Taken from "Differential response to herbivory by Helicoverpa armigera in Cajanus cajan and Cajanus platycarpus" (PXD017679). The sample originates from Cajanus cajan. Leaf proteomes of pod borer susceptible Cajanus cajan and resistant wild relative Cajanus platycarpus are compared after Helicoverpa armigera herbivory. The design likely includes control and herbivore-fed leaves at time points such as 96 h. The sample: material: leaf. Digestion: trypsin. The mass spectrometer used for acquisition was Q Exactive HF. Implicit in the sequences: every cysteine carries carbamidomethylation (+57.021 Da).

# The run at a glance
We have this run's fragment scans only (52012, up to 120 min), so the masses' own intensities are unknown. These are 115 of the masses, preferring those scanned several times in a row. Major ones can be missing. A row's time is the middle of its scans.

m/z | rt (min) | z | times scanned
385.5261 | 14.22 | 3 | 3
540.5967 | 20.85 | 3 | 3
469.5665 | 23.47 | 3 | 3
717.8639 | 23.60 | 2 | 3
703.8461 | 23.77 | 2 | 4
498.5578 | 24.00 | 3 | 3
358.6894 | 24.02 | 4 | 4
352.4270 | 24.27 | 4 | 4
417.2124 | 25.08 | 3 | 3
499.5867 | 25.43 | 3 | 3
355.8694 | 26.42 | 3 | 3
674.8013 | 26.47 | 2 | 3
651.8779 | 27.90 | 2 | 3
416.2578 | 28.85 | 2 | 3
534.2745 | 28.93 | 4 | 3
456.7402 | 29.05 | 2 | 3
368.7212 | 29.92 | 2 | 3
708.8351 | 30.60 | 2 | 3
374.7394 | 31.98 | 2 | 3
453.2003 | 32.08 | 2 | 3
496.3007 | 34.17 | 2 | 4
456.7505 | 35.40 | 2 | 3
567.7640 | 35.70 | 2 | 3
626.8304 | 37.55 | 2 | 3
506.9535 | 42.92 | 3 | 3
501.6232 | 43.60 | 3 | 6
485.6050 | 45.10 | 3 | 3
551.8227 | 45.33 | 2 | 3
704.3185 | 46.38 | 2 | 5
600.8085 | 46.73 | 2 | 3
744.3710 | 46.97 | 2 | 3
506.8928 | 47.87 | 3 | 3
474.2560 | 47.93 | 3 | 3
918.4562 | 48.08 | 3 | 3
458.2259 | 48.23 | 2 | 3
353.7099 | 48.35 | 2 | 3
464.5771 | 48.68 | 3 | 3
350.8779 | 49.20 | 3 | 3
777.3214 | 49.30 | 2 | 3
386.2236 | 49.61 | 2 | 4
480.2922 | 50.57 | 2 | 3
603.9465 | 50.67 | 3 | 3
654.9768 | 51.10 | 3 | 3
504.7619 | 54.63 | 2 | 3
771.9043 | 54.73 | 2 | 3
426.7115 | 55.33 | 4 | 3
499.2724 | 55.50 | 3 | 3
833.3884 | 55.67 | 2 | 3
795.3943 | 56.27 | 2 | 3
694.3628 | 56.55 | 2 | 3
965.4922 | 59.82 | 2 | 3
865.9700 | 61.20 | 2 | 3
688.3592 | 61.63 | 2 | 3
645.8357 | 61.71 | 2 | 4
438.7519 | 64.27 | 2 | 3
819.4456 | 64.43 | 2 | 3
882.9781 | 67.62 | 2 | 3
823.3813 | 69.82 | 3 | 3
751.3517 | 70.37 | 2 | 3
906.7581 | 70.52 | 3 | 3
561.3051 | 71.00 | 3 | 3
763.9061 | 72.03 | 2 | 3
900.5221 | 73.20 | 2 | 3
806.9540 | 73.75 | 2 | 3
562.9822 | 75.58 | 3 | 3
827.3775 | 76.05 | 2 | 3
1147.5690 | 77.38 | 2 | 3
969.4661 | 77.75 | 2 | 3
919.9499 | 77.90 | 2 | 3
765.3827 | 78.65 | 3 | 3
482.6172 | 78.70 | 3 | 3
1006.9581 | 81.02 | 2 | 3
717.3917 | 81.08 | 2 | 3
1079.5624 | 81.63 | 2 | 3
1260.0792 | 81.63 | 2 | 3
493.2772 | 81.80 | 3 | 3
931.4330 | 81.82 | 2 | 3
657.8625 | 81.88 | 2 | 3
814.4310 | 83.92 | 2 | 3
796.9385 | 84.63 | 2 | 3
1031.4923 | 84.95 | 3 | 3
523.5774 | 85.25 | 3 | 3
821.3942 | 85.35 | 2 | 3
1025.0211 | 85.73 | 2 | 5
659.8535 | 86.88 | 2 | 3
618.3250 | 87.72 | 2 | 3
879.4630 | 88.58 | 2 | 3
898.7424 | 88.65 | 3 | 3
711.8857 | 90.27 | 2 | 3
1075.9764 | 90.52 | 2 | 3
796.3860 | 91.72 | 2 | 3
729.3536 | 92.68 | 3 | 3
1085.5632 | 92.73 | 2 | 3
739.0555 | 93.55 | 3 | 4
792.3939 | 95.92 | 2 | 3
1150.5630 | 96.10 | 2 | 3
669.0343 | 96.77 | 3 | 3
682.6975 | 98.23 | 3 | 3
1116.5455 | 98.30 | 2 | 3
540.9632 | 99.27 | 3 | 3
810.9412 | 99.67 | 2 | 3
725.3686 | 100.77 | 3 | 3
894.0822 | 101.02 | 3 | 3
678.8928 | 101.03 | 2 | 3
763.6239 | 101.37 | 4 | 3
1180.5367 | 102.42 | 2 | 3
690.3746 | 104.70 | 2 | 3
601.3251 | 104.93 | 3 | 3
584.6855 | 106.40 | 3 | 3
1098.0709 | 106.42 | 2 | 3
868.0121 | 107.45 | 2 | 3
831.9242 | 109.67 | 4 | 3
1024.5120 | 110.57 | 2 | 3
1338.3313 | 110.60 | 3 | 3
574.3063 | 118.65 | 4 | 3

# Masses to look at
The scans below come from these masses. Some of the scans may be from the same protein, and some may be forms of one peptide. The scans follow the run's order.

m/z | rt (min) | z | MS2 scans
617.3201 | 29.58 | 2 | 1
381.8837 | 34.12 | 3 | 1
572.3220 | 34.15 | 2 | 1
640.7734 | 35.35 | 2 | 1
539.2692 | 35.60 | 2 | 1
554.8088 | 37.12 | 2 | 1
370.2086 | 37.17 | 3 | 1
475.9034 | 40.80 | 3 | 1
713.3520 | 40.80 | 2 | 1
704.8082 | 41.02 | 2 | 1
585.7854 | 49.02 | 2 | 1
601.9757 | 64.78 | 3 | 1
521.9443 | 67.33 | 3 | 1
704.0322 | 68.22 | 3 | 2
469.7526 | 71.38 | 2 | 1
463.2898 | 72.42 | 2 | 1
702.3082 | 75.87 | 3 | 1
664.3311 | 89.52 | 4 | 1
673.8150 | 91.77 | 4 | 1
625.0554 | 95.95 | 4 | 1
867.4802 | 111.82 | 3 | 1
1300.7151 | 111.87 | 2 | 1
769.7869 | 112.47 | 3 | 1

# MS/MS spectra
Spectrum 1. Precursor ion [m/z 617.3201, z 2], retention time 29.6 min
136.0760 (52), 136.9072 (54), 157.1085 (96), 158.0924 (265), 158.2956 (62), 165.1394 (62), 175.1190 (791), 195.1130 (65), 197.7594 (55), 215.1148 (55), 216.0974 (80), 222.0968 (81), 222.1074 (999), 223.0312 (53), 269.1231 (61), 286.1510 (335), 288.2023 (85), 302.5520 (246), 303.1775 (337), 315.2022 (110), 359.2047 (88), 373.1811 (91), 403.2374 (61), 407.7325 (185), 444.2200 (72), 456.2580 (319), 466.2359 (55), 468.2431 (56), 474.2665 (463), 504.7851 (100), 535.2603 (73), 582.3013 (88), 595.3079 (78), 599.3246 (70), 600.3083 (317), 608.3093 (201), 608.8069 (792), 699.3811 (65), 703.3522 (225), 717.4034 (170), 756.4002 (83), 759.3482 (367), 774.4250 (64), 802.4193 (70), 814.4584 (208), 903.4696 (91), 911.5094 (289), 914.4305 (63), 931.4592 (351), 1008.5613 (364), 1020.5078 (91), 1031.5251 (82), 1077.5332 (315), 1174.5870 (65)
Assignment: RGTYGPAVEAGR
Reliability: secure, 99%
Ions assigned: imm Y at 136.0760 | y1-H2O at 157.1085 | y1-NH3 at 158.0924 | y1 at 175.1190 | y2-NH3 at 215.1148 | y3-NH3 at 286.1510 | y3 at 303.1775 | b9^2+ at 466.2359 | internal PAVEA at 468.2431 | b5 at 535.2603 | parent-H2O^2+ at 608.3093 | parent-NH3^2+ at 608.8069 | y7 at 699.3811 | b7 at 703.3522 | y8 at 756.4002 | a8 at 774.4250 | b8 at 802.4193 | a9 at 903.4696 | b9-NH3 at 914.4305 | b9 at 931.4592 | y10 at 1020.5078 | y11 at 1077.5332
Apparently also in the isolation window: KPPPPPPPPGPR (2+, m/z 617.36): y7 at 717.4034 | y8 at 814.4584 | y9 at 911.5094 | y10 at 1008.5613

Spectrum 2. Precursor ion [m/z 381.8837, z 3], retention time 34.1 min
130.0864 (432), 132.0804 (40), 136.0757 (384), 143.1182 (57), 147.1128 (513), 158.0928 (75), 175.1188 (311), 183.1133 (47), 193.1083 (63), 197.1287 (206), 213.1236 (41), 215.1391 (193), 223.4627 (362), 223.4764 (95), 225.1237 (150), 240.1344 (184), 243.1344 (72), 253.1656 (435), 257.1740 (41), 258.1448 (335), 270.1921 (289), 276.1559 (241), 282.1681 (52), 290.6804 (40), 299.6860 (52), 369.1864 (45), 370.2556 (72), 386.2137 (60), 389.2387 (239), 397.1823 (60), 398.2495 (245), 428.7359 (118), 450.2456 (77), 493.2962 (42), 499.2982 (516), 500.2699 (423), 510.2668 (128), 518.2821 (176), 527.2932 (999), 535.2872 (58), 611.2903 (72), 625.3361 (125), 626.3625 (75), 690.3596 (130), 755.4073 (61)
Assignment: LRQEVELEK
Reliability: secure, 99%
Ions assigned: y1-NH3 at 130.0864 | y1 at 147.1128 | internal EL-CO at 215.1391 | internal EL-H2O at 225.1237 | internal EL at 243.1344 | b2-NH3 at 253.1656 | y2-H2O at 258.1448 | b2 at 270.1921 | y2 at 276.1559 | a3 at 370.2556 | y3 at 389.2387 | b3 at 398.2495 | a4 at 499.2982 | y4-H2O at 500.2699 | b4-NH3 at 510.2668 | y4 at 518.2821 | b4 at 527.2932 | b5 at 626.3625 | b6 at 755.4073

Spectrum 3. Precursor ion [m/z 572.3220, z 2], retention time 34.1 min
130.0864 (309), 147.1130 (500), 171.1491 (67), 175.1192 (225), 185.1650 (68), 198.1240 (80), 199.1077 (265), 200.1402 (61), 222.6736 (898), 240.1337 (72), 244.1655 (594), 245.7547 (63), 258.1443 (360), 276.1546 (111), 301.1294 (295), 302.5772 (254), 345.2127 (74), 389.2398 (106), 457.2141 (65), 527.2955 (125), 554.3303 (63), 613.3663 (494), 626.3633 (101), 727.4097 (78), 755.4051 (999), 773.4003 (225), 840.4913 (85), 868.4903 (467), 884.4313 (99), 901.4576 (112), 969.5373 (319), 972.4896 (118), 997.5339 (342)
Same neutral mass as scan 2, in a different charge state and at about the same time. The peaks in common include that scan's b4, b5, b6, y1, y2 and y3.
Assignment: LRQEVELEK
Reliability: probable, 95%
Ions assigned: y1-NH3 at 130.0864 | y1 at 147.1130 | y2-H2O at 258.1443 | y2 at 276.1546 | y3 at 389.2398 | b4 at 527.2955 | b5 at 626.3633 | a6 at 727.4097 | b6 at 755.4051 | a7 at 840.4913 | b7 at 868.4903 | a8 at 969.5373 | b8 at 997.5339

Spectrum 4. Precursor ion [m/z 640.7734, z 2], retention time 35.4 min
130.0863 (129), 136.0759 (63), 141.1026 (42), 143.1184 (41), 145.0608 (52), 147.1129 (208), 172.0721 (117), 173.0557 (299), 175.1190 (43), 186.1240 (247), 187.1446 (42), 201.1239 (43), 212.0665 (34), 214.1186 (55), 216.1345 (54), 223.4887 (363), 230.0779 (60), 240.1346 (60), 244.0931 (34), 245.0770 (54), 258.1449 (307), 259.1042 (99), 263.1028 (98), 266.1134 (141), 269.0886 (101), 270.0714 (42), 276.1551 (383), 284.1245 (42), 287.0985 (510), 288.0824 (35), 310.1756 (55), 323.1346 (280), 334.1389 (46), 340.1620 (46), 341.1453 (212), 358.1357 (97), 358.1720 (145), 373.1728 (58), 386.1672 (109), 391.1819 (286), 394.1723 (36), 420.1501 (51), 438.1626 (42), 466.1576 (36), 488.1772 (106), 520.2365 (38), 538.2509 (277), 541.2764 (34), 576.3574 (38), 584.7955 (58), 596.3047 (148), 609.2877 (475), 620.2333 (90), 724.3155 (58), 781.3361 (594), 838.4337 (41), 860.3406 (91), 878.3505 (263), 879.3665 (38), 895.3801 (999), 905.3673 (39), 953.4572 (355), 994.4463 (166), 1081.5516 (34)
Assignment: GDNVNGDAFDEK
Reliability: secure, 99%
Ions assigned: y1-NH3 at 130.0863 | a2 at 145.0608 | y1 at 147.1129 | internal NG at 172.0721 | b2 at 173.0557 | internal NV-CO at 186.1240 | internal NV at 214.1186 | internal DN at 230.0779 | internal GDA at 244.0931 | internal DE at 245.0770 | y2-H2O at 258.1449 | a3 at 259.1042 | internal FD at 263.1028 | b3-H2O at 269.0886 | b3-NH3 at 270.0714 | y2 at 276.1551 | b3 at 287.0985 | internal DAF at 334.1389 | internal NGDA at 358.1357 | a4 at 358.1720 | y3-H2O at 373.1728 | b4 at 386.1672 | y3 at 391.1819 | y4-H2O at 520.2365 | y4 at 538.2509 | y5 at 609.2877 | y6 at 724.3155 | y7 at 781.3361 | y8-NH3 at 878.3505 | y8 at 895.3801 | y9 at 994.4463
Apparently also in the isolation window: LSKDEINATYK (2+, m/z 641.34): b2 at 201.1239 | y2 at 310.1756 | y5 at 596.3047 | y7 at 838.4337 | y8 at 953.4572 | y9 at 1081.5516

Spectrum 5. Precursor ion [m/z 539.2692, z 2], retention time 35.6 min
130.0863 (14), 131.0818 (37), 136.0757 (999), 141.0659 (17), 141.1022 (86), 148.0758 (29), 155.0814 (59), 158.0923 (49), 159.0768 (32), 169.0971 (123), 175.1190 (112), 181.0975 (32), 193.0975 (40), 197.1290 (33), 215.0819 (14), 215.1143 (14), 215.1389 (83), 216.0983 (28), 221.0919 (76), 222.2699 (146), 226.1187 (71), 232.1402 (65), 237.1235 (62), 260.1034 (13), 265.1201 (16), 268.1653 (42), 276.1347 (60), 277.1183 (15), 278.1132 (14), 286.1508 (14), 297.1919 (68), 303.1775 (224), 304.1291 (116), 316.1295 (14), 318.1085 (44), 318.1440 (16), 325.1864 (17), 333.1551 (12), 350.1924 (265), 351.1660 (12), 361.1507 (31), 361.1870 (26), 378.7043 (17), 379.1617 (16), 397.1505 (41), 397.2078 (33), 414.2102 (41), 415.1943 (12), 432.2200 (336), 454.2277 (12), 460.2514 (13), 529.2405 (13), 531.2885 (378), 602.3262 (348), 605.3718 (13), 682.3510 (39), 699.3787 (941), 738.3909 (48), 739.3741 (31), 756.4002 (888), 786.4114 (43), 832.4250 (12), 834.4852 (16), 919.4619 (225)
Compared with scan 1, the neutral mass is about 156.10 Da lighter. The peaks in common include scan 1's y1, y3, y7 and y8. Shifted by that mass: scan 1's b5 to 379.1617 (b4 here).
Assignment: GTYGPAVEAGR
Reliability: secure, 99%
Ions assigned: a2 at 131.0818 | imm Y at 136.0757 | b2-H2O at 141.0659 | internal PA-CO at 141.1022 | internal GP at 155.0814 | y1-NH3 at 158.0923 | b2 at 159.0768 | internal PA at 169.0971 | y1 at 175.1190 | internal YG-CO at 193.0975 | y2-NH3 at 215.1143 | internal YG at 221.0919 | internal GPA at 226.1187 | y2 at 232.1402 | internal TY-CO at 237.1235 | internal TY at 265.1201 | internal PAV at 268.1653 | y3-NH3 at 286.1508 | y3 at 303.1775 | b3-H2O at 304.1291 | internal YGP at 318.1440 | internal GPAV at 325.1864 | y7^2+ at 350.1924 | a4 at 351.1660 | b4-H2O at 361.1507 | y8^2+ at 378.7043 | b4 at 379.1617 | internal PAVE at 397.2078 | y4-H2O at 414.2102 | y4-NH3 at 415.1943 | y4 at 432.2200 | b6-H2O at 529.2405 | y5 at 531.2885 | y6 at 602.3262 | y7-NH3 at 682.3510 | y7 at 699.3787 | y8-H2O at 738.3909 | y8-NH3 at 739.3741 | y8 at 756.4002 | y9 at 919.4619

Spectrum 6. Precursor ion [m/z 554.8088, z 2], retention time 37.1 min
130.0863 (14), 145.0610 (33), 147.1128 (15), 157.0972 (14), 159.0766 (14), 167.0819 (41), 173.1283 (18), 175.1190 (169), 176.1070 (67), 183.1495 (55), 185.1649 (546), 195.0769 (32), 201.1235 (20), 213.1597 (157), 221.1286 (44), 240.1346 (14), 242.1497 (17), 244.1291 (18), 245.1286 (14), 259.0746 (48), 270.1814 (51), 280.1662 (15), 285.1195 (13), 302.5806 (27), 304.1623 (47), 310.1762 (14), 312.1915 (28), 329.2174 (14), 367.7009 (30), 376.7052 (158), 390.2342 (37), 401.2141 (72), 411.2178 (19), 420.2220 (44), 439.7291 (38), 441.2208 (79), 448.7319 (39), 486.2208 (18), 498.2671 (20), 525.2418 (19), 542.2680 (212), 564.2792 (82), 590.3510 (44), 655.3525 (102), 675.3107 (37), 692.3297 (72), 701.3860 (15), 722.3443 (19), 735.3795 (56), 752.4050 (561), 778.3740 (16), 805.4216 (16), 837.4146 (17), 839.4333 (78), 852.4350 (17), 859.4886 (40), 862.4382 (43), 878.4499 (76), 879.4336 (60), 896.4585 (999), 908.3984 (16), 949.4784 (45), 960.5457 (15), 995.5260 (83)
Assignment: LVGSPLTHER
Reliability: secure, 99%
Ions assigned: internal GS at 145.0610 | internal VG at 157.0972 | y1 at 175.1190 | a2 at 185.1649 | b2 at 213.1597 | internal VGS at 244.1291 | b3 at 270.1814 | y2 at 304.1623 | internal PLT at 312.1915 | y6-H2O^2+ at 367.7009 | y6^2+ at 376.7052 | y7-H2O^2+ at 411.2178 | y7^2+ at 420.2220 | y8-H2O^2+ at 439.7291 | y3 at 441.2208 | y8^2+ at 448.7319 | y9^2+ at 498.2671 | y4-NH3 at 525.2418 | y4 at 542.2680 | y5 at 655.3525 | y6-NH3 at 735.3795 | y6 at 752.4050 | y7 at 839.4333 | y8-H2O at 878.4499 | y8-NH3 at 879.4336 | y8 at 896.4585 | y9 at 995.5260

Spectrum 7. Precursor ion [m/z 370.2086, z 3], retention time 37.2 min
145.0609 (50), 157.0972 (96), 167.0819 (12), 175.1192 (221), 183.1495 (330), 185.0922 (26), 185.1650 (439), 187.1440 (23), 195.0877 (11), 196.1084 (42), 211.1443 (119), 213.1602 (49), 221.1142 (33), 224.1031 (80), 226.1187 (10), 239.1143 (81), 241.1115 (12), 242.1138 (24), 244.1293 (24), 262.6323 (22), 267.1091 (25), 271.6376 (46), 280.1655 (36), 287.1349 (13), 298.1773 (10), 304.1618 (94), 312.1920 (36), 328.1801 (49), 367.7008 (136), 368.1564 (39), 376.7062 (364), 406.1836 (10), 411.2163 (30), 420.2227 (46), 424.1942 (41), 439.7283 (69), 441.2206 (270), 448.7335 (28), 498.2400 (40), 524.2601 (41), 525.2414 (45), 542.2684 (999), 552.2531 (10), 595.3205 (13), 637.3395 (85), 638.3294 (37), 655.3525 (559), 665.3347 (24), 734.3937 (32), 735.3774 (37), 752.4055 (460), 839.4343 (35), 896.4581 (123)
The same neutral mass as scan 6, at another charge and at about the same time. The peaks in common include scan 6's y4, y5, y6, y6^2+, y7, y7^2+, y8 and y8^2+.
Assignment: LVGSPLTHER
Reliability: secure, 99%
Ions assigned: internal GS at 145.0609 | internal VG at 157.0972 | internal SP-H2O at 167.0819 | y1 at 175.1192 | internal PL-CO at 183.1495 | internal SP at 185.0922 | a2 at 185.1650 | internal PL at 211.1443 | b2 at 213.1602 | y3^2+ at 221.1142 | internal GSP-H2O at 224.1031 | internal VGS-H2O at 226.1187 | internal TH at 239.1143 | internal GSP at 242.1138 | internal VGS at 244.1293 | y4-H2O^2+ at 262.6323 | internal HE at 267.1091 | y4^2+ at 271.6376 | internal SPL-H2O at 280.1655 | y2-NH3 at 287.1349 | internal SPL at 298.1773 | y2 at 304.1618 | internal PLT at 312.1920 | y5^2+ at 328.1801 | y6-H2O^2+ at 367.7008 | internal THE at 368.1564 | y6^2+ at 376.7062 | y7-H2O^2+ at 411.2163 | y7^2+ at 420.2227 | y3-NH3 at 424.1942 | y8-H2O^2+ at 439.7283 | y3 at 441.2206 | y8^2+ at 448.7335 | y4-H2O at 524.2601 | y4-NH3 at 525.2414 | y4 at 542.2684 | y5-H2O at 637.3395 | y5-NH3 at 638.3294 | y5 at 655.3525 | y6-H2O at 734.3937 | y6-NH3 at 735.3774 | y6 at 752.4055 | y7 at 839.4343 | y8 at 896.4581

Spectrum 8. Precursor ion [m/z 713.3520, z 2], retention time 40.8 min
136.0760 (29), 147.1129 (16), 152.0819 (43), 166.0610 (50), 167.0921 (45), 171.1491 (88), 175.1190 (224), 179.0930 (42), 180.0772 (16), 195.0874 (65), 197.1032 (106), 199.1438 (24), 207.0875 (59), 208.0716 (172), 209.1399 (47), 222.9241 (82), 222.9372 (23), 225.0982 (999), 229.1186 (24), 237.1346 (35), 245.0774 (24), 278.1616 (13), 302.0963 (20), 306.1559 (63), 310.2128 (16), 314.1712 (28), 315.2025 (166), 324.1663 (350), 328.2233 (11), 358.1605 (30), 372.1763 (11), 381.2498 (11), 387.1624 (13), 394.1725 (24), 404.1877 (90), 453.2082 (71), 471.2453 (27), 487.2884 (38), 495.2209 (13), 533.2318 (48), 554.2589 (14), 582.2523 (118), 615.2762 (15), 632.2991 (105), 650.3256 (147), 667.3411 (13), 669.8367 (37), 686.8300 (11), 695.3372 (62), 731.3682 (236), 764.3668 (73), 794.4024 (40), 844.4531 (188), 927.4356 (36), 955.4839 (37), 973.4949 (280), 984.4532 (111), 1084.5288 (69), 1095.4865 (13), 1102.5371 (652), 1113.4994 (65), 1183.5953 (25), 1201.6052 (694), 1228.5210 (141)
Assignment: SHVEEIVVENDR
Reliability: secure, 99%
Ions assigned: internal VV-CO at 171.1491 | y1 at 175.1190 | a2 at 197.1032 | internal VV at 199.1438 | b2-H2O at 207.0875 | internal HV-CO at 209.1399 | b2 at 225.0982 | internal VE at 229.1186 | internal HV at 237.1346 | b3-H2O at 306.1559 | b3 at 324.1663 | internal VEE at 358.1605 | internal EEI at 372.1763 | y3-NH3 at 387.1624 | y3 at 404.1877 | b4 at 453.2082 | internal VEEI at 471.2453 | internal HVEE at 495.2209 | y4 at 533.2318 | a5 at 554.2589 | b5 at 582.2523 | y5-NH3 at 615.2762 | y5 at 632.2991 | a6 at 667.3411 | y11^2+ at 669.8367 | b6 at 695.3372 | y6 at 731.3682 | b7 at 794.4024 | y7 at 844.4531 | y8-H2O at 955.4839 | y8 at 973.4949 | y9-H2O at 1084.5288 | y9 at 1102.5371 | y10-H2O at 1183.5953 | y10 at 1201.6052

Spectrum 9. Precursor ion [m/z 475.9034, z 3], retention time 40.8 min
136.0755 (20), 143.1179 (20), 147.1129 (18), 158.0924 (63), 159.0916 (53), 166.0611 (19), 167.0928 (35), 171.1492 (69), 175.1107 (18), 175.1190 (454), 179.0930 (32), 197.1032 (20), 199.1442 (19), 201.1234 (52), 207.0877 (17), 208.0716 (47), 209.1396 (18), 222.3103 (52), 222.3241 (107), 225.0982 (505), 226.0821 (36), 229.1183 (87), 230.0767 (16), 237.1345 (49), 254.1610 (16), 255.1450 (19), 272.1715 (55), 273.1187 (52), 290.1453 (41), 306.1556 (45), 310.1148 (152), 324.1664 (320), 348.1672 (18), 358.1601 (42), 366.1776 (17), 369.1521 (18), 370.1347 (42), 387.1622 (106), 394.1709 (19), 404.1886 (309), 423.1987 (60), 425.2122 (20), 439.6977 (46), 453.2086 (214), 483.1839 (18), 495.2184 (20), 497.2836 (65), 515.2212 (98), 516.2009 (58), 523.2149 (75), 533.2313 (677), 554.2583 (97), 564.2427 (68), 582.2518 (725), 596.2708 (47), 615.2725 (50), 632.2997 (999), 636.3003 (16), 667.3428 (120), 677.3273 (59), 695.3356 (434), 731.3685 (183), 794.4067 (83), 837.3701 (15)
The same neutral mass as scan 8, in a different charge state and at about the same time. Recurring here: that scan's b5, b6, b7, y1, y3, y4, y5 and y6.
Assignment: SHVEEIVVENDR
Reliability: secure, 99%
Ions assigned: y1-NH3 at 158.0924 | internal VV-CO at 171.1492 | y1 at 175.1190 | a2 at 197.1032 | internal VV at 199.1442 | internal VE-CO at 201.1234 | b2-H2O at 207.0877 | internal HV-CO at 209.1396 | b2 at 225.0982 | internal VE at 229.1183 | internal ND at 230.0767 | internal HV at 237.1345 | y2-NH3 at 273.1187 | y2 at 290.1453 | b3-H2O at 306.1556 | b3 at 324.1664 | internal HVE-H2O at 348.1672 | internal VEE at 358.1601 | internal HVE at 366.1776 | y3-NH3 at 387.1622 | y3 at 404.1886 | a4 at 425.2122 | b4 at 453.2086 | internal HVEE at 495.2184 | y4-H2O at 515.2212 | y4-NH3 at 516.2009 | y4 at 533.2313 | a5 at 554.2583 | b5-H2O at 564.2427 | b5 at 582.2518 | y5-NH3 at 615.2725 | y5 at 632.2997 | a6 at 667.3428 | b6-H2O at 677.3273 | b6 at 695.3356 | y6 at 731.3685 | b7 at 794.4067

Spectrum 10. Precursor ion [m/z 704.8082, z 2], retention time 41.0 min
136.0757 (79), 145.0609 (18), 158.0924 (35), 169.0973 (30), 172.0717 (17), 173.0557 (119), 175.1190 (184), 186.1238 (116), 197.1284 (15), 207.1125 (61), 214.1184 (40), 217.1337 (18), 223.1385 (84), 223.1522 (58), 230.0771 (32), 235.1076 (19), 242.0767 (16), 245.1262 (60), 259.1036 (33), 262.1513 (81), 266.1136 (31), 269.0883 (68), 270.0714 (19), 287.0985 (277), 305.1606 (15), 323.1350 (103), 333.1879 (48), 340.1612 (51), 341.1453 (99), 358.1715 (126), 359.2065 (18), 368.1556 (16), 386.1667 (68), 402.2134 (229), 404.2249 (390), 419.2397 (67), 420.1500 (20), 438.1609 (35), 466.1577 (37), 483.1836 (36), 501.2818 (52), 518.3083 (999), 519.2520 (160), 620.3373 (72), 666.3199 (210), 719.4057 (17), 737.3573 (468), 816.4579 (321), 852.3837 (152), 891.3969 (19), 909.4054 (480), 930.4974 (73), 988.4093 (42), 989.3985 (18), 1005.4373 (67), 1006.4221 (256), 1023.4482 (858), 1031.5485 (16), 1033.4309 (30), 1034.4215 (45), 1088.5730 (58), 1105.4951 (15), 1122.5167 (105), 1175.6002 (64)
Assignment: GDNVNGDAFDAASR
Reliability: secure, 99%
Ions assigned: a2 at 145.0609 | y1-NH3 at 158.0924 | internal NG at 172.0717 | b2 at 173.0557 | y1 at 175.1190 | internal NV-CO at 186.1238 | internal NV at 214.1184 | internal DN at 230.0771 | y2-NH3 at 245.1262 | a3 at 259.1036 | y2 at 262.1513 | b3-H2O at 269.0883 | b3-NH3 at 270.0714 | b3 at 287.0985 | y3 at 333.1879 | a4 at 358.1715 | b4-H2O at 368.1556 | b4 at 386.1667 | y4 at 404.2249 | b5-NH3 at 483.1836 | y5 at 519.2520 | y6 at 666.3199 | y7 at 737.3573 | y8 at 852.3837 | y9-H2O at 891.3969 | y9 at 909.4054 | y10-H2O at 1005.4373 | y10-NH3 at 1006.4221 | y10 at 1023.4482 | y11-NH3 at 1105.4951 | y11 at 1122.5167
Apparently also in the isolation window: YASGTNPVTGVSTR (2+, m/z 705.35): b2 at 235.1076 | y6 at 620.3373 | y7 at 719.4057 | y8 at 816.4579 | y9 at 930.4974 | y10 at 1031.5485 | y11 at 1088.5730 | y12 at 1175.6002

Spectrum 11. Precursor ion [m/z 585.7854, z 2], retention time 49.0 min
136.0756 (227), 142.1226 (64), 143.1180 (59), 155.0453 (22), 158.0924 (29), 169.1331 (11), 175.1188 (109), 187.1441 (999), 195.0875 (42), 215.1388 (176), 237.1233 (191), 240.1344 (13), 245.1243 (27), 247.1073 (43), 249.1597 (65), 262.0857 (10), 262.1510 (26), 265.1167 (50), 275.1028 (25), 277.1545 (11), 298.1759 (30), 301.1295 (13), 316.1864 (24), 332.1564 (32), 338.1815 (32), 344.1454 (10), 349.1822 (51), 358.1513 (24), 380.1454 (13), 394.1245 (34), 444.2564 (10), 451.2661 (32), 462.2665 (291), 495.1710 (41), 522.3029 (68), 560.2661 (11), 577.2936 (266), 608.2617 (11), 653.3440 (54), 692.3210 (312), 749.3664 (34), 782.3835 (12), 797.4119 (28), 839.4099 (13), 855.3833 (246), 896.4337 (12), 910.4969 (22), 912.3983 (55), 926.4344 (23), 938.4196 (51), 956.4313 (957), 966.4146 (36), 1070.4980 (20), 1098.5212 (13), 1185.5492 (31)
Assignment: TITYDDLSSR
Reliability: secure, 99%
Ions assigned: imm Y at 136.0756 | y1-NH3 at 158.0924 | y1 at 175.1188 | a2 at 187.1441 | b2 at 215.1388 | internal TY-CO at 237.1233 | y2-NH3 at 245.1243 | internal TY-H2O at 247.1073 | y2 at 262.1510 | internal TY at 265.1167 | b3-H2O at 298.1759 | b3 at 316.1864 | y3-NH3 at 332.1564 | internal DDL at 344.1454 | y3 at 349.1822 | internal TYD at 380.1454 | internal YDD at 394.1245 | y4-H2O at 444.2564 | y4 at 462.2665 | internal TYDD at 495.1710 | y5-NH3 at 560.2661 | y5 at 577.2936 | y6 at 692.3210 | y7 at 855.3833 | y8-H2O at 938.4196 | y8 at 956.4313

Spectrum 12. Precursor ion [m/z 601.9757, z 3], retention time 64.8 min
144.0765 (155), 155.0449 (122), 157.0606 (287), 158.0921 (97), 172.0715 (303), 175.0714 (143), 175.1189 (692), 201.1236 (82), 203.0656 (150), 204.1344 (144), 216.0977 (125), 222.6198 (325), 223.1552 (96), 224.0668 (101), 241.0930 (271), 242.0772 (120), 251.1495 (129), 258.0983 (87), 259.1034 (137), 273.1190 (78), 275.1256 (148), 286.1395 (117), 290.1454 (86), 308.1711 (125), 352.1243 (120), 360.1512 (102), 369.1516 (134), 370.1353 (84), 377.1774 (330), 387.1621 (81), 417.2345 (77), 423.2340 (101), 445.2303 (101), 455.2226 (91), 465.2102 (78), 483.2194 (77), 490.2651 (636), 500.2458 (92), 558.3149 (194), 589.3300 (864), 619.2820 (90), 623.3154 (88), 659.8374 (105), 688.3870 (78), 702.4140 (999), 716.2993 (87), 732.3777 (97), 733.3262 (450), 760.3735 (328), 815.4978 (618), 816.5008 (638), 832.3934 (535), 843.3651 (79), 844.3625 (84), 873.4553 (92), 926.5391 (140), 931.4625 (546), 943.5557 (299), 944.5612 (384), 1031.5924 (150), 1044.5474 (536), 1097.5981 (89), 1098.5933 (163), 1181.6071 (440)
Assignment: SDLGIHHIVVNEWER
Reliability: secure, 99%
Ions assigned: y1-NH3 at 158.0921 | a2 at 175.0714 | y1 at 175.1189 | b2 at 203.0656 | internal DLG at 286.1395 | internal GIH at 308.1711 | internal GIHH at 445.2303 | y4 at 619.2820 | b6 at 623.3154 | y10^2+ at 659.8374 | y5-NH3 at 716.2993 | a7 at 732.3777 | y5 at 733.3262 | b7 at 760.3735 | y6 at 832.3934 | b8 at 873.4553 | y7 at 931.4625 | y8 at 1044.5474 | y9 at 1181.6071

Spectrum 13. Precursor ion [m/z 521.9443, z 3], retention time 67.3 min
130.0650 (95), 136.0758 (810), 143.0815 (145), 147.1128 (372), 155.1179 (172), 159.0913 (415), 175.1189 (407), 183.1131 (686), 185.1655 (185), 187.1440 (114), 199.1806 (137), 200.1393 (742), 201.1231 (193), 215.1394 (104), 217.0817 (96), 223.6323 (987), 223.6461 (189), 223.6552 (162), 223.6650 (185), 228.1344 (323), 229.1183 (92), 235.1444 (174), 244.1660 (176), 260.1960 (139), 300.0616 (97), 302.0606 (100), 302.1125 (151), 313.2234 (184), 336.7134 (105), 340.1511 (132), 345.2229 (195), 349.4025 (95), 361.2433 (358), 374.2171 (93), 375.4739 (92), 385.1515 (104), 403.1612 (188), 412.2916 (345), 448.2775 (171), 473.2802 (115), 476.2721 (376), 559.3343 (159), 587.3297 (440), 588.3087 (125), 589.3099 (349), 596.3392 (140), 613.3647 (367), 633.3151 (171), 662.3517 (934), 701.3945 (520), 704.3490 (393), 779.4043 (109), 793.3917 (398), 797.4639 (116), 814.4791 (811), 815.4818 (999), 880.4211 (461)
Assignment: K(+14.02)AVVSNASMWDTLK
Reliability: favoured, 75%
Ions assigned: y1 at 147.1128 | imm W at 159.0913 | y2 at 260.1960 | b3 at 313.2234 | y3 at 361.2433 | internal WDT-H2O at 385.1515 | internal WDT at 403.1612 | b4 at 412.2916 | y4 at 476.2721 | b6-NH3 at 596.3392 | b6 at 613.3647 | y5 at 662.3517 | y6 at 793.3917 | y7 at 880.4211

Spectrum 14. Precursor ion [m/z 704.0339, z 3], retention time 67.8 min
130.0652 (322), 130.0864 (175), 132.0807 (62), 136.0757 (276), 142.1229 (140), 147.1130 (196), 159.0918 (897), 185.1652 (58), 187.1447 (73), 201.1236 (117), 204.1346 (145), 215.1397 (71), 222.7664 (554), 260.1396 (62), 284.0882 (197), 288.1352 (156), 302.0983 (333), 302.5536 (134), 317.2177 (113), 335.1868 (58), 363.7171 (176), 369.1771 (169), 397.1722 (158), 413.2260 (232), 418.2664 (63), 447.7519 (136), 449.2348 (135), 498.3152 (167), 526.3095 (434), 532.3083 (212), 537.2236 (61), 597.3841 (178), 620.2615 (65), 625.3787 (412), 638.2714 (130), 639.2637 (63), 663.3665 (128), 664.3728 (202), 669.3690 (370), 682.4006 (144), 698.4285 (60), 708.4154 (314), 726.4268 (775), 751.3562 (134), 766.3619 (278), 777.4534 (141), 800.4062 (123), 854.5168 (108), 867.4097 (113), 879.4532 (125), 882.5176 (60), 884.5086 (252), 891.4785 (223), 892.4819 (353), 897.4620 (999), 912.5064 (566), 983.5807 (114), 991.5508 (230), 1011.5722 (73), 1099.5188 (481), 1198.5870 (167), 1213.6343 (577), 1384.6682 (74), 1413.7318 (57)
Assignment: RAGQIVTWVSDPMHGNTIK
Reliability: secure, 99%
Ions assigned: y1-NH3 at 130.0864 | y1 at 147.1130 | imm W at 159.0918 | internal TI-CO at 187.1447 | internal VT at 201.1236 | internal TI at 215.1397 | internal TW-CO at 260.1396 | internal TW at 288.1352 | y6^2+ at 335.1868 | b7^2+ at 363.7171 | b4 at 413.2260 | b8-H2O^2+ at 447.7519 | y8^2+ at 449.2348 | a5 at 498.3152 | b5 at 526.3095 | y5 at 532.3083 | internal PMHGN at 537.2236 | a6 at 597.3841 | b6 at 625.3787 | internal PMHGNT at 638.2714 | y6 at 669.3690 | a7 at 698.4285 | b7-H2O at 708.4154 | b7 at 726.4268 | y7 at 800.4062 | y8-H2O at 879.4532 | a8 at 884.5086 | y8 at 897.4620 | b8 at 912.5064 | a9 at 983.5807 | b9 at 1011.5722 | y10 at 1099.5188 | y11 at 1198.5870 | b11 at 1213.6343 | y12 at 1384.6682

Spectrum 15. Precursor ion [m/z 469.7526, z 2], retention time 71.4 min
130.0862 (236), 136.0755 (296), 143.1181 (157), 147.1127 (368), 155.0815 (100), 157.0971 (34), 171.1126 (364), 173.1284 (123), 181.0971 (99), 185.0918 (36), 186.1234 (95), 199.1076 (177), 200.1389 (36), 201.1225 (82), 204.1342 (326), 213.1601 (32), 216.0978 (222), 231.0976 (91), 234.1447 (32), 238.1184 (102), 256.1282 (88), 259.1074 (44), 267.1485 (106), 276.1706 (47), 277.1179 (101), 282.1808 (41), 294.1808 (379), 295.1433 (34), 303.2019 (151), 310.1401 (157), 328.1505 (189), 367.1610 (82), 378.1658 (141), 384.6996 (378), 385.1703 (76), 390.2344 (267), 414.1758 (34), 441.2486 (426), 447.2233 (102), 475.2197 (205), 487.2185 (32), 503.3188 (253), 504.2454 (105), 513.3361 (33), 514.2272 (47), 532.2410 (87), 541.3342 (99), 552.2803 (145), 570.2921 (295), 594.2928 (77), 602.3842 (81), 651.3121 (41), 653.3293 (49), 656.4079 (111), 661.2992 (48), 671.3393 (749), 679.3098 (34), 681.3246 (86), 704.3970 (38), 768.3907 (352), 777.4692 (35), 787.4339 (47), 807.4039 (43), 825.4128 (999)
Assignment: IGPTEFFK
Reliability: secure, 99%
Ions assigned: y1-NH3 at 130.0862 | a2 at 143.1181 | y1 at 147.1127 | internal GP at 155.0815 | b2 at 171.1126 | internal PT-H2O at 181.0971 | internal PT at 199.1076 | internal TE at 231.0976 | internal GPT-H2O at 238.1184 | internal GPT at 256.1282 | internal EF-H2O at 259.1074 | internal FF-CO at 267.1485 | y2-H2O at 276.1706 | internal EF at 277.1179 | y2 at 294.1808 | internal FF at 295.1433 | internal PTE-H2O at 310.1401 | internal PTE at 328.1505 | internal TEF at 378.1658 | y6^2+ at 384.6996 | internal GPTE at 385.1703 | y3 at 441.2486 | internal PTEF at 475.2197 | y4-H2O at 552.2803 | y4 at 570.2921 | y5-H2O at 653.3293 | y5 at 671.3393 | y6 at 768.3907 | y7-H2O at 807.4039 | y7 at 825.4128
Apparently also in the isolation window: KLGLEYTVISVGK (3+, m/z 469.61): y2 at 204.1342 | y3 at 303.2019 | y4 at 390.2344 | y5 at 503.3188 | b5 at 541.3342 | y6 at 602.3842 | b6 at 704.3970

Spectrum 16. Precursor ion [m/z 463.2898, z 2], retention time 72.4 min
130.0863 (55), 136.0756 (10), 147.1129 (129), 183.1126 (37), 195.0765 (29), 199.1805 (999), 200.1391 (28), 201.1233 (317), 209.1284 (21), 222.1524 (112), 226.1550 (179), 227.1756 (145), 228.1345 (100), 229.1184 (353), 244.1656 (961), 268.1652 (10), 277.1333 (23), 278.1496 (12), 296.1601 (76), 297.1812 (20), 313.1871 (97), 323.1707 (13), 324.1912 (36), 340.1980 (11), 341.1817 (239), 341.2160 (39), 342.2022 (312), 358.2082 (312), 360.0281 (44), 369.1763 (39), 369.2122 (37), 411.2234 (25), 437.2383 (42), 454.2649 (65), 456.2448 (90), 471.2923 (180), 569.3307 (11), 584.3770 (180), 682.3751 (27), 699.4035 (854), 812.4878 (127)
Assignment: LIDILNPK
Reliability: secure, 99%
Ions assigned: y1-NH3 at 130.0863 | y1 at 147.1129 | a2 at 199.1805 | internal LN-CO at 200.1391 | internal ID-CO at 201.1233 | y2-H2O at 226.1550 | b2 at 227.1756 | internal LN at 228.1345 | internal ID at 229.1184 | y2 at 244.1656 | b3-H2O at 324.1912 | y3-H2O at 340.1980 | y3-NH3 at 341.1817 | internal ILN at 341.2160 | b3 at 342.2022 | y3 at 358.2082 | y4-NH3 at 454.2649 | internal DILN at 456.2448 | y4 at 471.2923 | y5 at 584.3770 | y6-NH3 at 682.3751 | y6 at 699.4035 | y7 at 812.4878

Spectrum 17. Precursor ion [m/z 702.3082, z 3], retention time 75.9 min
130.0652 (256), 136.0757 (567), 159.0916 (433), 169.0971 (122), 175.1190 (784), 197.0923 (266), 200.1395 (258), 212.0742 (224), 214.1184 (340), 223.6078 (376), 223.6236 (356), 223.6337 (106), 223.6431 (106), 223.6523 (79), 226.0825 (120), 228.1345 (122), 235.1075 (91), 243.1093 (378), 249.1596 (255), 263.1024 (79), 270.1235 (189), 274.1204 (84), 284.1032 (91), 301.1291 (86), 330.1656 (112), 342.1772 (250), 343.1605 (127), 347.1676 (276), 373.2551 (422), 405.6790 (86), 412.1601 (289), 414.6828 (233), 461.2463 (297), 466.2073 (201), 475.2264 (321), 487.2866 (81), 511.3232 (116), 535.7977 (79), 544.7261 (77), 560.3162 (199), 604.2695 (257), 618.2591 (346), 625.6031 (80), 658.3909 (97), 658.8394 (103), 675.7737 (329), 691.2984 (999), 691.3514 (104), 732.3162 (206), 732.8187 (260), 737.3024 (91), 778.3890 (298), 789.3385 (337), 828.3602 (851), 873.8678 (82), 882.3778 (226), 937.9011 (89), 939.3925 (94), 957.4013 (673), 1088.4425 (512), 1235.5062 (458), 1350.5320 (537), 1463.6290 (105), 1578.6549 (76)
Assignment: VNQWNLDFMEHSEQGDR
Reliability: secure, 99%
Ions assigned: imm W at 159.0916 | y1 at 175.1190 | b2-NH3 at 197.0923 | internal NL-CO at 200.1395 | b2 at 214.1184 | internal NL at 228.1345 | internal DF-CO at 235.1075 | internal NQ at 243.1093 | internal DF at 263.1024 | internal WN at 301.1291 | b3 at 342.1772 | internal NLD at 343.1605 | y3 at 347.1676 | y7-H2O^2+ at 405.6790 | y7^2+ at 414.6828 | y4 at 475.2264 | y9^2+ at 544.7261 | y5 at 604.2695 | y10^2+ at 618.2591 | y11^2+ at 675.7737 | y6 at 691.2984 | y12^2+ at 732.3162 | y12^2+ 13C at 732.8187 | y13^2+ at 789.3385 | y7 at 828.3602 | y14-NH3^2+ at 873.8678 | y14^2+ at 882.3778 | y15-NH3^2+ at 937.9011 | y8-H2O at 939.3925 | y8 at 957.4013 | y9 at 1088.4425 | y10 at 1235.5062 | y11 at 1350.5320 | y12 at 1463.6290

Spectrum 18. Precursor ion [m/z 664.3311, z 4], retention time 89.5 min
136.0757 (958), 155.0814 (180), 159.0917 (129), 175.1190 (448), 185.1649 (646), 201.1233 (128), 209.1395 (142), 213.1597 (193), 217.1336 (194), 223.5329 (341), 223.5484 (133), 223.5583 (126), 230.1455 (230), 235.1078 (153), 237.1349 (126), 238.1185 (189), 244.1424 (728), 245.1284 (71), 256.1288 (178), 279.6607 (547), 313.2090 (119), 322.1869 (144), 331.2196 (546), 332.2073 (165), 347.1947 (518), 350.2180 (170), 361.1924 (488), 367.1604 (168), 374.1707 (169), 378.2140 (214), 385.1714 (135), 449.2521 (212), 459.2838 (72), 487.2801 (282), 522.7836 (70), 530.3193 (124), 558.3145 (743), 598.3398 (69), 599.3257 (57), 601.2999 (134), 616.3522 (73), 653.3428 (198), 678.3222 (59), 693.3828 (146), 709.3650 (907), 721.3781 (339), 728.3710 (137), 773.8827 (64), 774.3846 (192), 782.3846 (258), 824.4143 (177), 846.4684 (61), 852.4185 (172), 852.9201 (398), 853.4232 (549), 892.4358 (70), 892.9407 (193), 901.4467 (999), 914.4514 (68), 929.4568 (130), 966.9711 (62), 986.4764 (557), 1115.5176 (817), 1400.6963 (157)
Assignment: HVLHAYMPGTEPFELWEGLDRR via the M+1 peak
Reliability: secure, 99%
Ions assigned: imm Y at 136.0757 | internal PG at 155.0814 | imm W at 159.0917 | y1 at 175.1190 | internal VL-CO at 185.1649 | a2 at 209.1395 | internal VL at 213.1597 | internal PF-CO at 217.1336 | internal AY at 235.1078 | b2 at 237.1349 | internal PGT-H2O at 238.1185 | b4^2+ at 244.1424 | internal PF at 245.1284 | internal PGT at 256.1288 | b5^2+ at 279.6607 | y2-H2O at 313.2090 | internal LHA at 322.1869 | y2 at 331.2196 | b3-H2O at 332.2073 | b3 at 350.2180 | b6^2+ at 361.1924 | internal EPF at 374.1707 | internal PGTE at 385.1714 | a4 at 459.2838 | b4 at 487.2801 | y8^2+ at 522.7836 | a5 at 530.3193 | b5 at 558.3145 | y5-H2O at 598.3398 | y5-NH3 at 599.3257 | y15^3+ at 601.2999 | y5 at 616.3522 | a6 at 693.3828 | y11^2+ at 709.3650 | b6 at 721.3781 | y6-NH3 at 728.3710 | y12^2+ at 773.8827 | y12^2+ 13C at 774.3846 | y13^2+ at 824.4143 | b7 at 852.4185 | y14^2+ at 852.9201 | y14^2+ 13C at 853.4232 | y15-H2O^2+ at 892.4358 | y15-NH3^2+ at 892.9407 | y15^2+ at 901.4467 | y7-NH3 at 914.4514 | y16^2+ at 966.9711 | y11-NH3 at 1400.6963

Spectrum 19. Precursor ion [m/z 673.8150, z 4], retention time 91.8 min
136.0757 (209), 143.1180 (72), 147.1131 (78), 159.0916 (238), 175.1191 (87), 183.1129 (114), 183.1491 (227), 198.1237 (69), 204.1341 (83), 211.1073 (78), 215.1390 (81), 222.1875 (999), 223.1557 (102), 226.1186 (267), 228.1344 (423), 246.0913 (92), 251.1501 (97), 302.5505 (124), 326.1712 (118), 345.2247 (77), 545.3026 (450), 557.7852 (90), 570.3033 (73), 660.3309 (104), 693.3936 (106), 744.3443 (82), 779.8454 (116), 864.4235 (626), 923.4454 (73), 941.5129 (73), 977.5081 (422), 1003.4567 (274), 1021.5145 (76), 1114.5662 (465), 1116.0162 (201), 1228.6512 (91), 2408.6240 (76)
Assignment: INMTPQCDSFMHLHLGFDAEGIR via the M+3 peak
Reliability: probable, 90%
Ions assigned: y1 at 175.1191 | internal PQ-CO at 198.1237 | b2-NH3 at 211.1073 | internal HL-CO at 223.1557 | internal PQ at 226.1186 | b2 at 228.1344 | internal NM at 246.0913 | internal HL at 251.1501 | y3 at 345.2247 | y5 at 545.3026 | y10^2+ at 557.7852 | y6 at 660.3309 | y8 at 864.4235 | y9 at 977.5081 | y10 at 1114.5662

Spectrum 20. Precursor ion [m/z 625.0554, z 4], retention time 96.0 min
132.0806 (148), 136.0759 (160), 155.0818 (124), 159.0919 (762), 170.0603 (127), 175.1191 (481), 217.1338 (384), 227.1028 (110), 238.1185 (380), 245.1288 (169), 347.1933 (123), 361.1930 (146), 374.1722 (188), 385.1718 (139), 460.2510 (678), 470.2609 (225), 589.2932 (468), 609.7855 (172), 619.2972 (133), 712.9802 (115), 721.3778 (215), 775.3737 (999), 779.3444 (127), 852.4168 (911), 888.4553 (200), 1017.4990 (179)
Assignment: HVLHAYMPGTEPFELWEGLDR
Reliability: probable, 90%
Ions assigned: imm Y at 136.0759 | internal PG at 155.0818 | imm W at 159.0919 | y1 at 175.1191 | internal PF-CO at 217.1338 | internal EP at 227.1028 | internal PF at 245.1288 | b6^2+ at 361.1930 | internal EPF at 374.1722 | internal PGTE at 385.1718 | y4 at 460.2510 | y5 at 589.2932 | b11-H2O^2+ at 609.7855 | b6 at 721.3778 | y6 at 775.3737 | b7 at 852.4168 | y7 at 888.4553 | y8 at 1017.4990

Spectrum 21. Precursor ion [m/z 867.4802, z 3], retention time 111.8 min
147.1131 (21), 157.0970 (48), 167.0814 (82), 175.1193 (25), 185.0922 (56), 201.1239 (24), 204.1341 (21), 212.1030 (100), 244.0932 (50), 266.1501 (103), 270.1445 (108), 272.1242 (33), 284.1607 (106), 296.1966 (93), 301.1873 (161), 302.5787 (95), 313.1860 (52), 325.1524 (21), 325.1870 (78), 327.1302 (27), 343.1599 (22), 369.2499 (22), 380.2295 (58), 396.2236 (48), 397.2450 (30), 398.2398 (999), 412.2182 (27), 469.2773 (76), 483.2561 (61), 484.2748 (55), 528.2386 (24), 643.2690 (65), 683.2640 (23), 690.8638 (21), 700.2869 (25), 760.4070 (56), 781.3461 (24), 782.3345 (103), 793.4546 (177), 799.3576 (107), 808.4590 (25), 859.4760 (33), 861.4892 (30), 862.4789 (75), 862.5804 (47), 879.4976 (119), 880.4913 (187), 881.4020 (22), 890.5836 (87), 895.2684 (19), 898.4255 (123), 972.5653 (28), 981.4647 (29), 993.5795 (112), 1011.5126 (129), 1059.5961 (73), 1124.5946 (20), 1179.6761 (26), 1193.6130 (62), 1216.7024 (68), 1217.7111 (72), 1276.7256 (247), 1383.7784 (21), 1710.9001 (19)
Assignment: GVDADQNVVLISIPSVLSPNLAPPGK
Reliability: secure, 99%
Ions assigned: y1 at 147.1131 | b2 at 157.0970 | internal PS-H2O at 167.0814 | internal PS at 185.0922 | internal IS at 201.1239 | y2 at 204.1341 | internal PN at 212.1030 | internal DQ at 244.0932 | internal APP at 266.1501 | b3 at 272.1242 | y3-NH3 at 284.1607 | y3 at 301.1873 | internal NVV at 313.1860 | b4-H2O at 325.1524 | internal PNL at 325.1870 | b4 at 343.1599 | y4-H2O at 380.2295 | internal PNLA at 396.2236 | internal IPSV at 397.2450 | y4 at 398.2398 | internal LSPN at 412.2182 | y5 at 469.2773 | internal PSVLS at 484.2748 | b7-NH3 at 683.2640 | b7 at 700.2869 | b8-H2O at 781.3461 | b8-NH3 at 782.3345 | y8 at 793.4546 | b8 at 799.3576 | y9-H2O at 862.4789 | y9 at 880.4913 | b9-NH3 at 881.4020 | b9 at 898.4255 | y10 at 993.5795 | b10 at 1011.5126 | b11 at 1124.5946 | y12 at 1179.6761 | b12-H2O at 1193.6130 | y13 at 1276.7256

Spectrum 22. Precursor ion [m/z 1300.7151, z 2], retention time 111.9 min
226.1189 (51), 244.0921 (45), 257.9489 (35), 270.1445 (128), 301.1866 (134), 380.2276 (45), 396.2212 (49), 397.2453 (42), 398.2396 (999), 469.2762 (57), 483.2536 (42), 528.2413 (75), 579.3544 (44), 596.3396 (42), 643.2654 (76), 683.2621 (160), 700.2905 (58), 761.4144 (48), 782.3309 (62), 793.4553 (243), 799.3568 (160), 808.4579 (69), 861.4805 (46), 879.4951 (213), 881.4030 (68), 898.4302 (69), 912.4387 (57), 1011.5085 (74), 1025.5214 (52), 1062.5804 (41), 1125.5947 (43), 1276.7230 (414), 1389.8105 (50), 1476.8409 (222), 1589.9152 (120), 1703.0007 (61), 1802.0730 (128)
Same neutral mass as scan 21, at another charge and at about the same time. Shared peaks include scan 21's b8, b9, b10, y3, y4, y5, y8 and y13.
Assignment: GVDADQNVVLISIPSVLSPNLAPPGK
Reliability: probable, 90%
Ions assigned: internal DQ at 244.0921 | y3 at 301.1866 | y4-H2O at 380.2276 | internal PNLA at 396.2212 | internal IPSV at 397.2453 | y4 at 398.2396 | y5 at 469.2762 | b7-NH3 at 683.2621 | b7 at 700.2905 | b8-NH3 at 782.3309 | y8 at 793.4553 | b8 at 799.3568 | b9-NH3 at 881.4030 | b9 at 898.4302 | b10 at 1011.5085 | y13 at 1276.7230 | y14 at 1389.8105 | y15 at 1476.8409 | y16 at 1589.9152 | y17 at 1703.0007 | y18 at 1802.0730

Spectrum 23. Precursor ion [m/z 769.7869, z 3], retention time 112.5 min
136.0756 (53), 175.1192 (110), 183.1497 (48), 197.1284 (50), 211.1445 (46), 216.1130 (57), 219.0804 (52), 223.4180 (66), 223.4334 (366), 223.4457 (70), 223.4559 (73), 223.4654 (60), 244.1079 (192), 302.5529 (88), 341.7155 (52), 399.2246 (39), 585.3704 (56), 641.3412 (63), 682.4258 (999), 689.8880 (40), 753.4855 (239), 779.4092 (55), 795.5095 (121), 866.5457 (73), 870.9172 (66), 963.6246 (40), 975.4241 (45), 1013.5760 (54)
Assignment: KLLDAVLPLSTAAM(+15.99)ALPPLSIR via the M+1 peak
Reliability: probable, 90%
Ions assigned: y1 at 175.1192 | internal LP-CO at 183.1497 | internal LP at 211.1445 | internal AM(+15.99) at 219.0804 | y6^2+ at 341.7155 | internal LDAV at 399.2246 | y5 at 585.3704 | y6 at 682.4258 | b7 at 753.4855 | y7 at 795.5095 | y8 at 866.5457 | b9 at 963.6246 | y9 at 1013.5760

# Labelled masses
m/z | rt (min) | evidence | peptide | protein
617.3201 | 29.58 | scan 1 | RGTYGPAVEAGR | Amine oxidase domain-containing protein (A0A151SBF7)
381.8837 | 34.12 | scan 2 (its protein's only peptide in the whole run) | LRQEVELEK | UPF0550 protein C7orf28 (A0A151T365) (rests on one peptide)
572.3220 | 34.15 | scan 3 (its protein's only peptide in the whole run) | LRQEVELEK | UPF0550 protein C7orf28 (A0A151T365) (rests on one peptide)
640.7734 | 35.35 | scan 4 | GDNVNGDAFDEK | a variant or close relative of Phospho-2-dehydro-3-deoxyheptonate aldolase (A0A151T7J8)
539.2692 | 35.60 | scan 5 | GTYGPAVEAGR | Amine oxidase domain-containing protein (A0A151SBF7)
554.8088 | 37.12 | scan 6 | LVGSPLTHER | Amine oxidase domain-containing protein (A0A151SBF7)
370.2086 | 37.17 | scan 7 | LVGSPLTHER | Amine oxidase domain-containing protein (A0A151SBF7)
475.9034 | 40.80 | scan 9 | SHVEEIVVENDR | Amine oxidase domain-containing protein (A0A151SBF7)
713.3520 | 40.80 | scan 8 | SHVEEIVVENDR | Amine oxidase domain-containing protein (A0A151SBF7)
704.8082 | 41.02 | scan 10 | GDNVNGDAFDAASR | Phospho-2-dehydro-3-deoxyheptonate aldolase (A0A151T7J8)
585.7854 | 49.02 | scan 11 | TITYDDLSSR | Phospho-2-dehydro-3-deoxyheptonate aldolase (A0A151T7J8)
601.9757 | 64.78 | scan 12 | SDLGIHHIVVNEWER | Amine oxidase domain-containing protein (A0A151SBF7)
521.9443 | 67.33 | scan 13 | K(+14.02)AVVSNASMWDTLK (uncertain) | Amine oxidase domain-containing protein (A0A151SBF7), if the peptide is right
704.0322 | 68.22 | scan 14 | RAGQIVTWVSDPMHGNTIK | Phospho-2-dehydro-3-deoxyheptonate aldolase (A0A151T7J8)
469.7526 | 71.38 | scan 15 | IGPTEFFK | Amine oxidase domain-containing protein (A0A151SBF7)
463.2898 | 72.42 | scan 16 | LIDILNPK | Phospho-2-dehydro-3-deoxyheptonate aldolase (A0A151T7J8)
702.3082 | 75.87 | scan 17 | VNQWNLDFMEHSEQGDR | Phospho-2-dehydro-3-deoxyheptonate aldolase (A0A151T7J8)
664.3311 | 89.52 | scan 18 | HVLHAYMPGTEPFELWEGLDRR via the M+1 peak | Amine oxidase domain-containing protein (A0A151SBF7)
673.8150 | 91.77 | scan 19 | INMTPQCDSFMHLHLGFDAEGIR via the M+3 peak | Amine oxidase domain-containing protein (A0A151SBF7)
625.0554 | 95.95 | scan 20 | HVLHAYMPGTEPFELWEGLDR | Amine oxidase domain-containing protein (A0A151SBF7)
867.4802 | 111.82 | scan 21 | GVDADQNVVLISIPSVLSPNLAPPGK | Amine oxidase domain-containing protein (A0A151SBF7)
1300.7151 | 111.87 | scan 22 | GVDADQNVVLISIPSVLSPNLAPPGK | Amine oxidase domain-containing protein (A0A151SBF7)
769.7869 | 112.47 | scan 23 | KLLDAVLPLSTAAM(+15.99)ALPPLSIR via the M+1 peak | Amine oxidase domain-containing protein (A0A151SBF7)

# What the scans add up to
- Scans 1, 5, 6, 7, 8, 9, 12, 15, 18, 19, 20, 21, 22 and 23: 11 peptides of Amine oxidase domain-containing protein (KK1_025994, A0A151SBF7). These scans cover residues 13-20, 36-57, 177-188, 232-317, 353-362 and 368-379 of its 434 residues. Scan 13 may belong here too.
- Scans 4, 10, 11, 14, 16 and 17: 6 peptides of Phospho-2-dehydro-3-deoxyheptonate aldolase (KK1_017592, A0A151T7J8) or of its close relatives.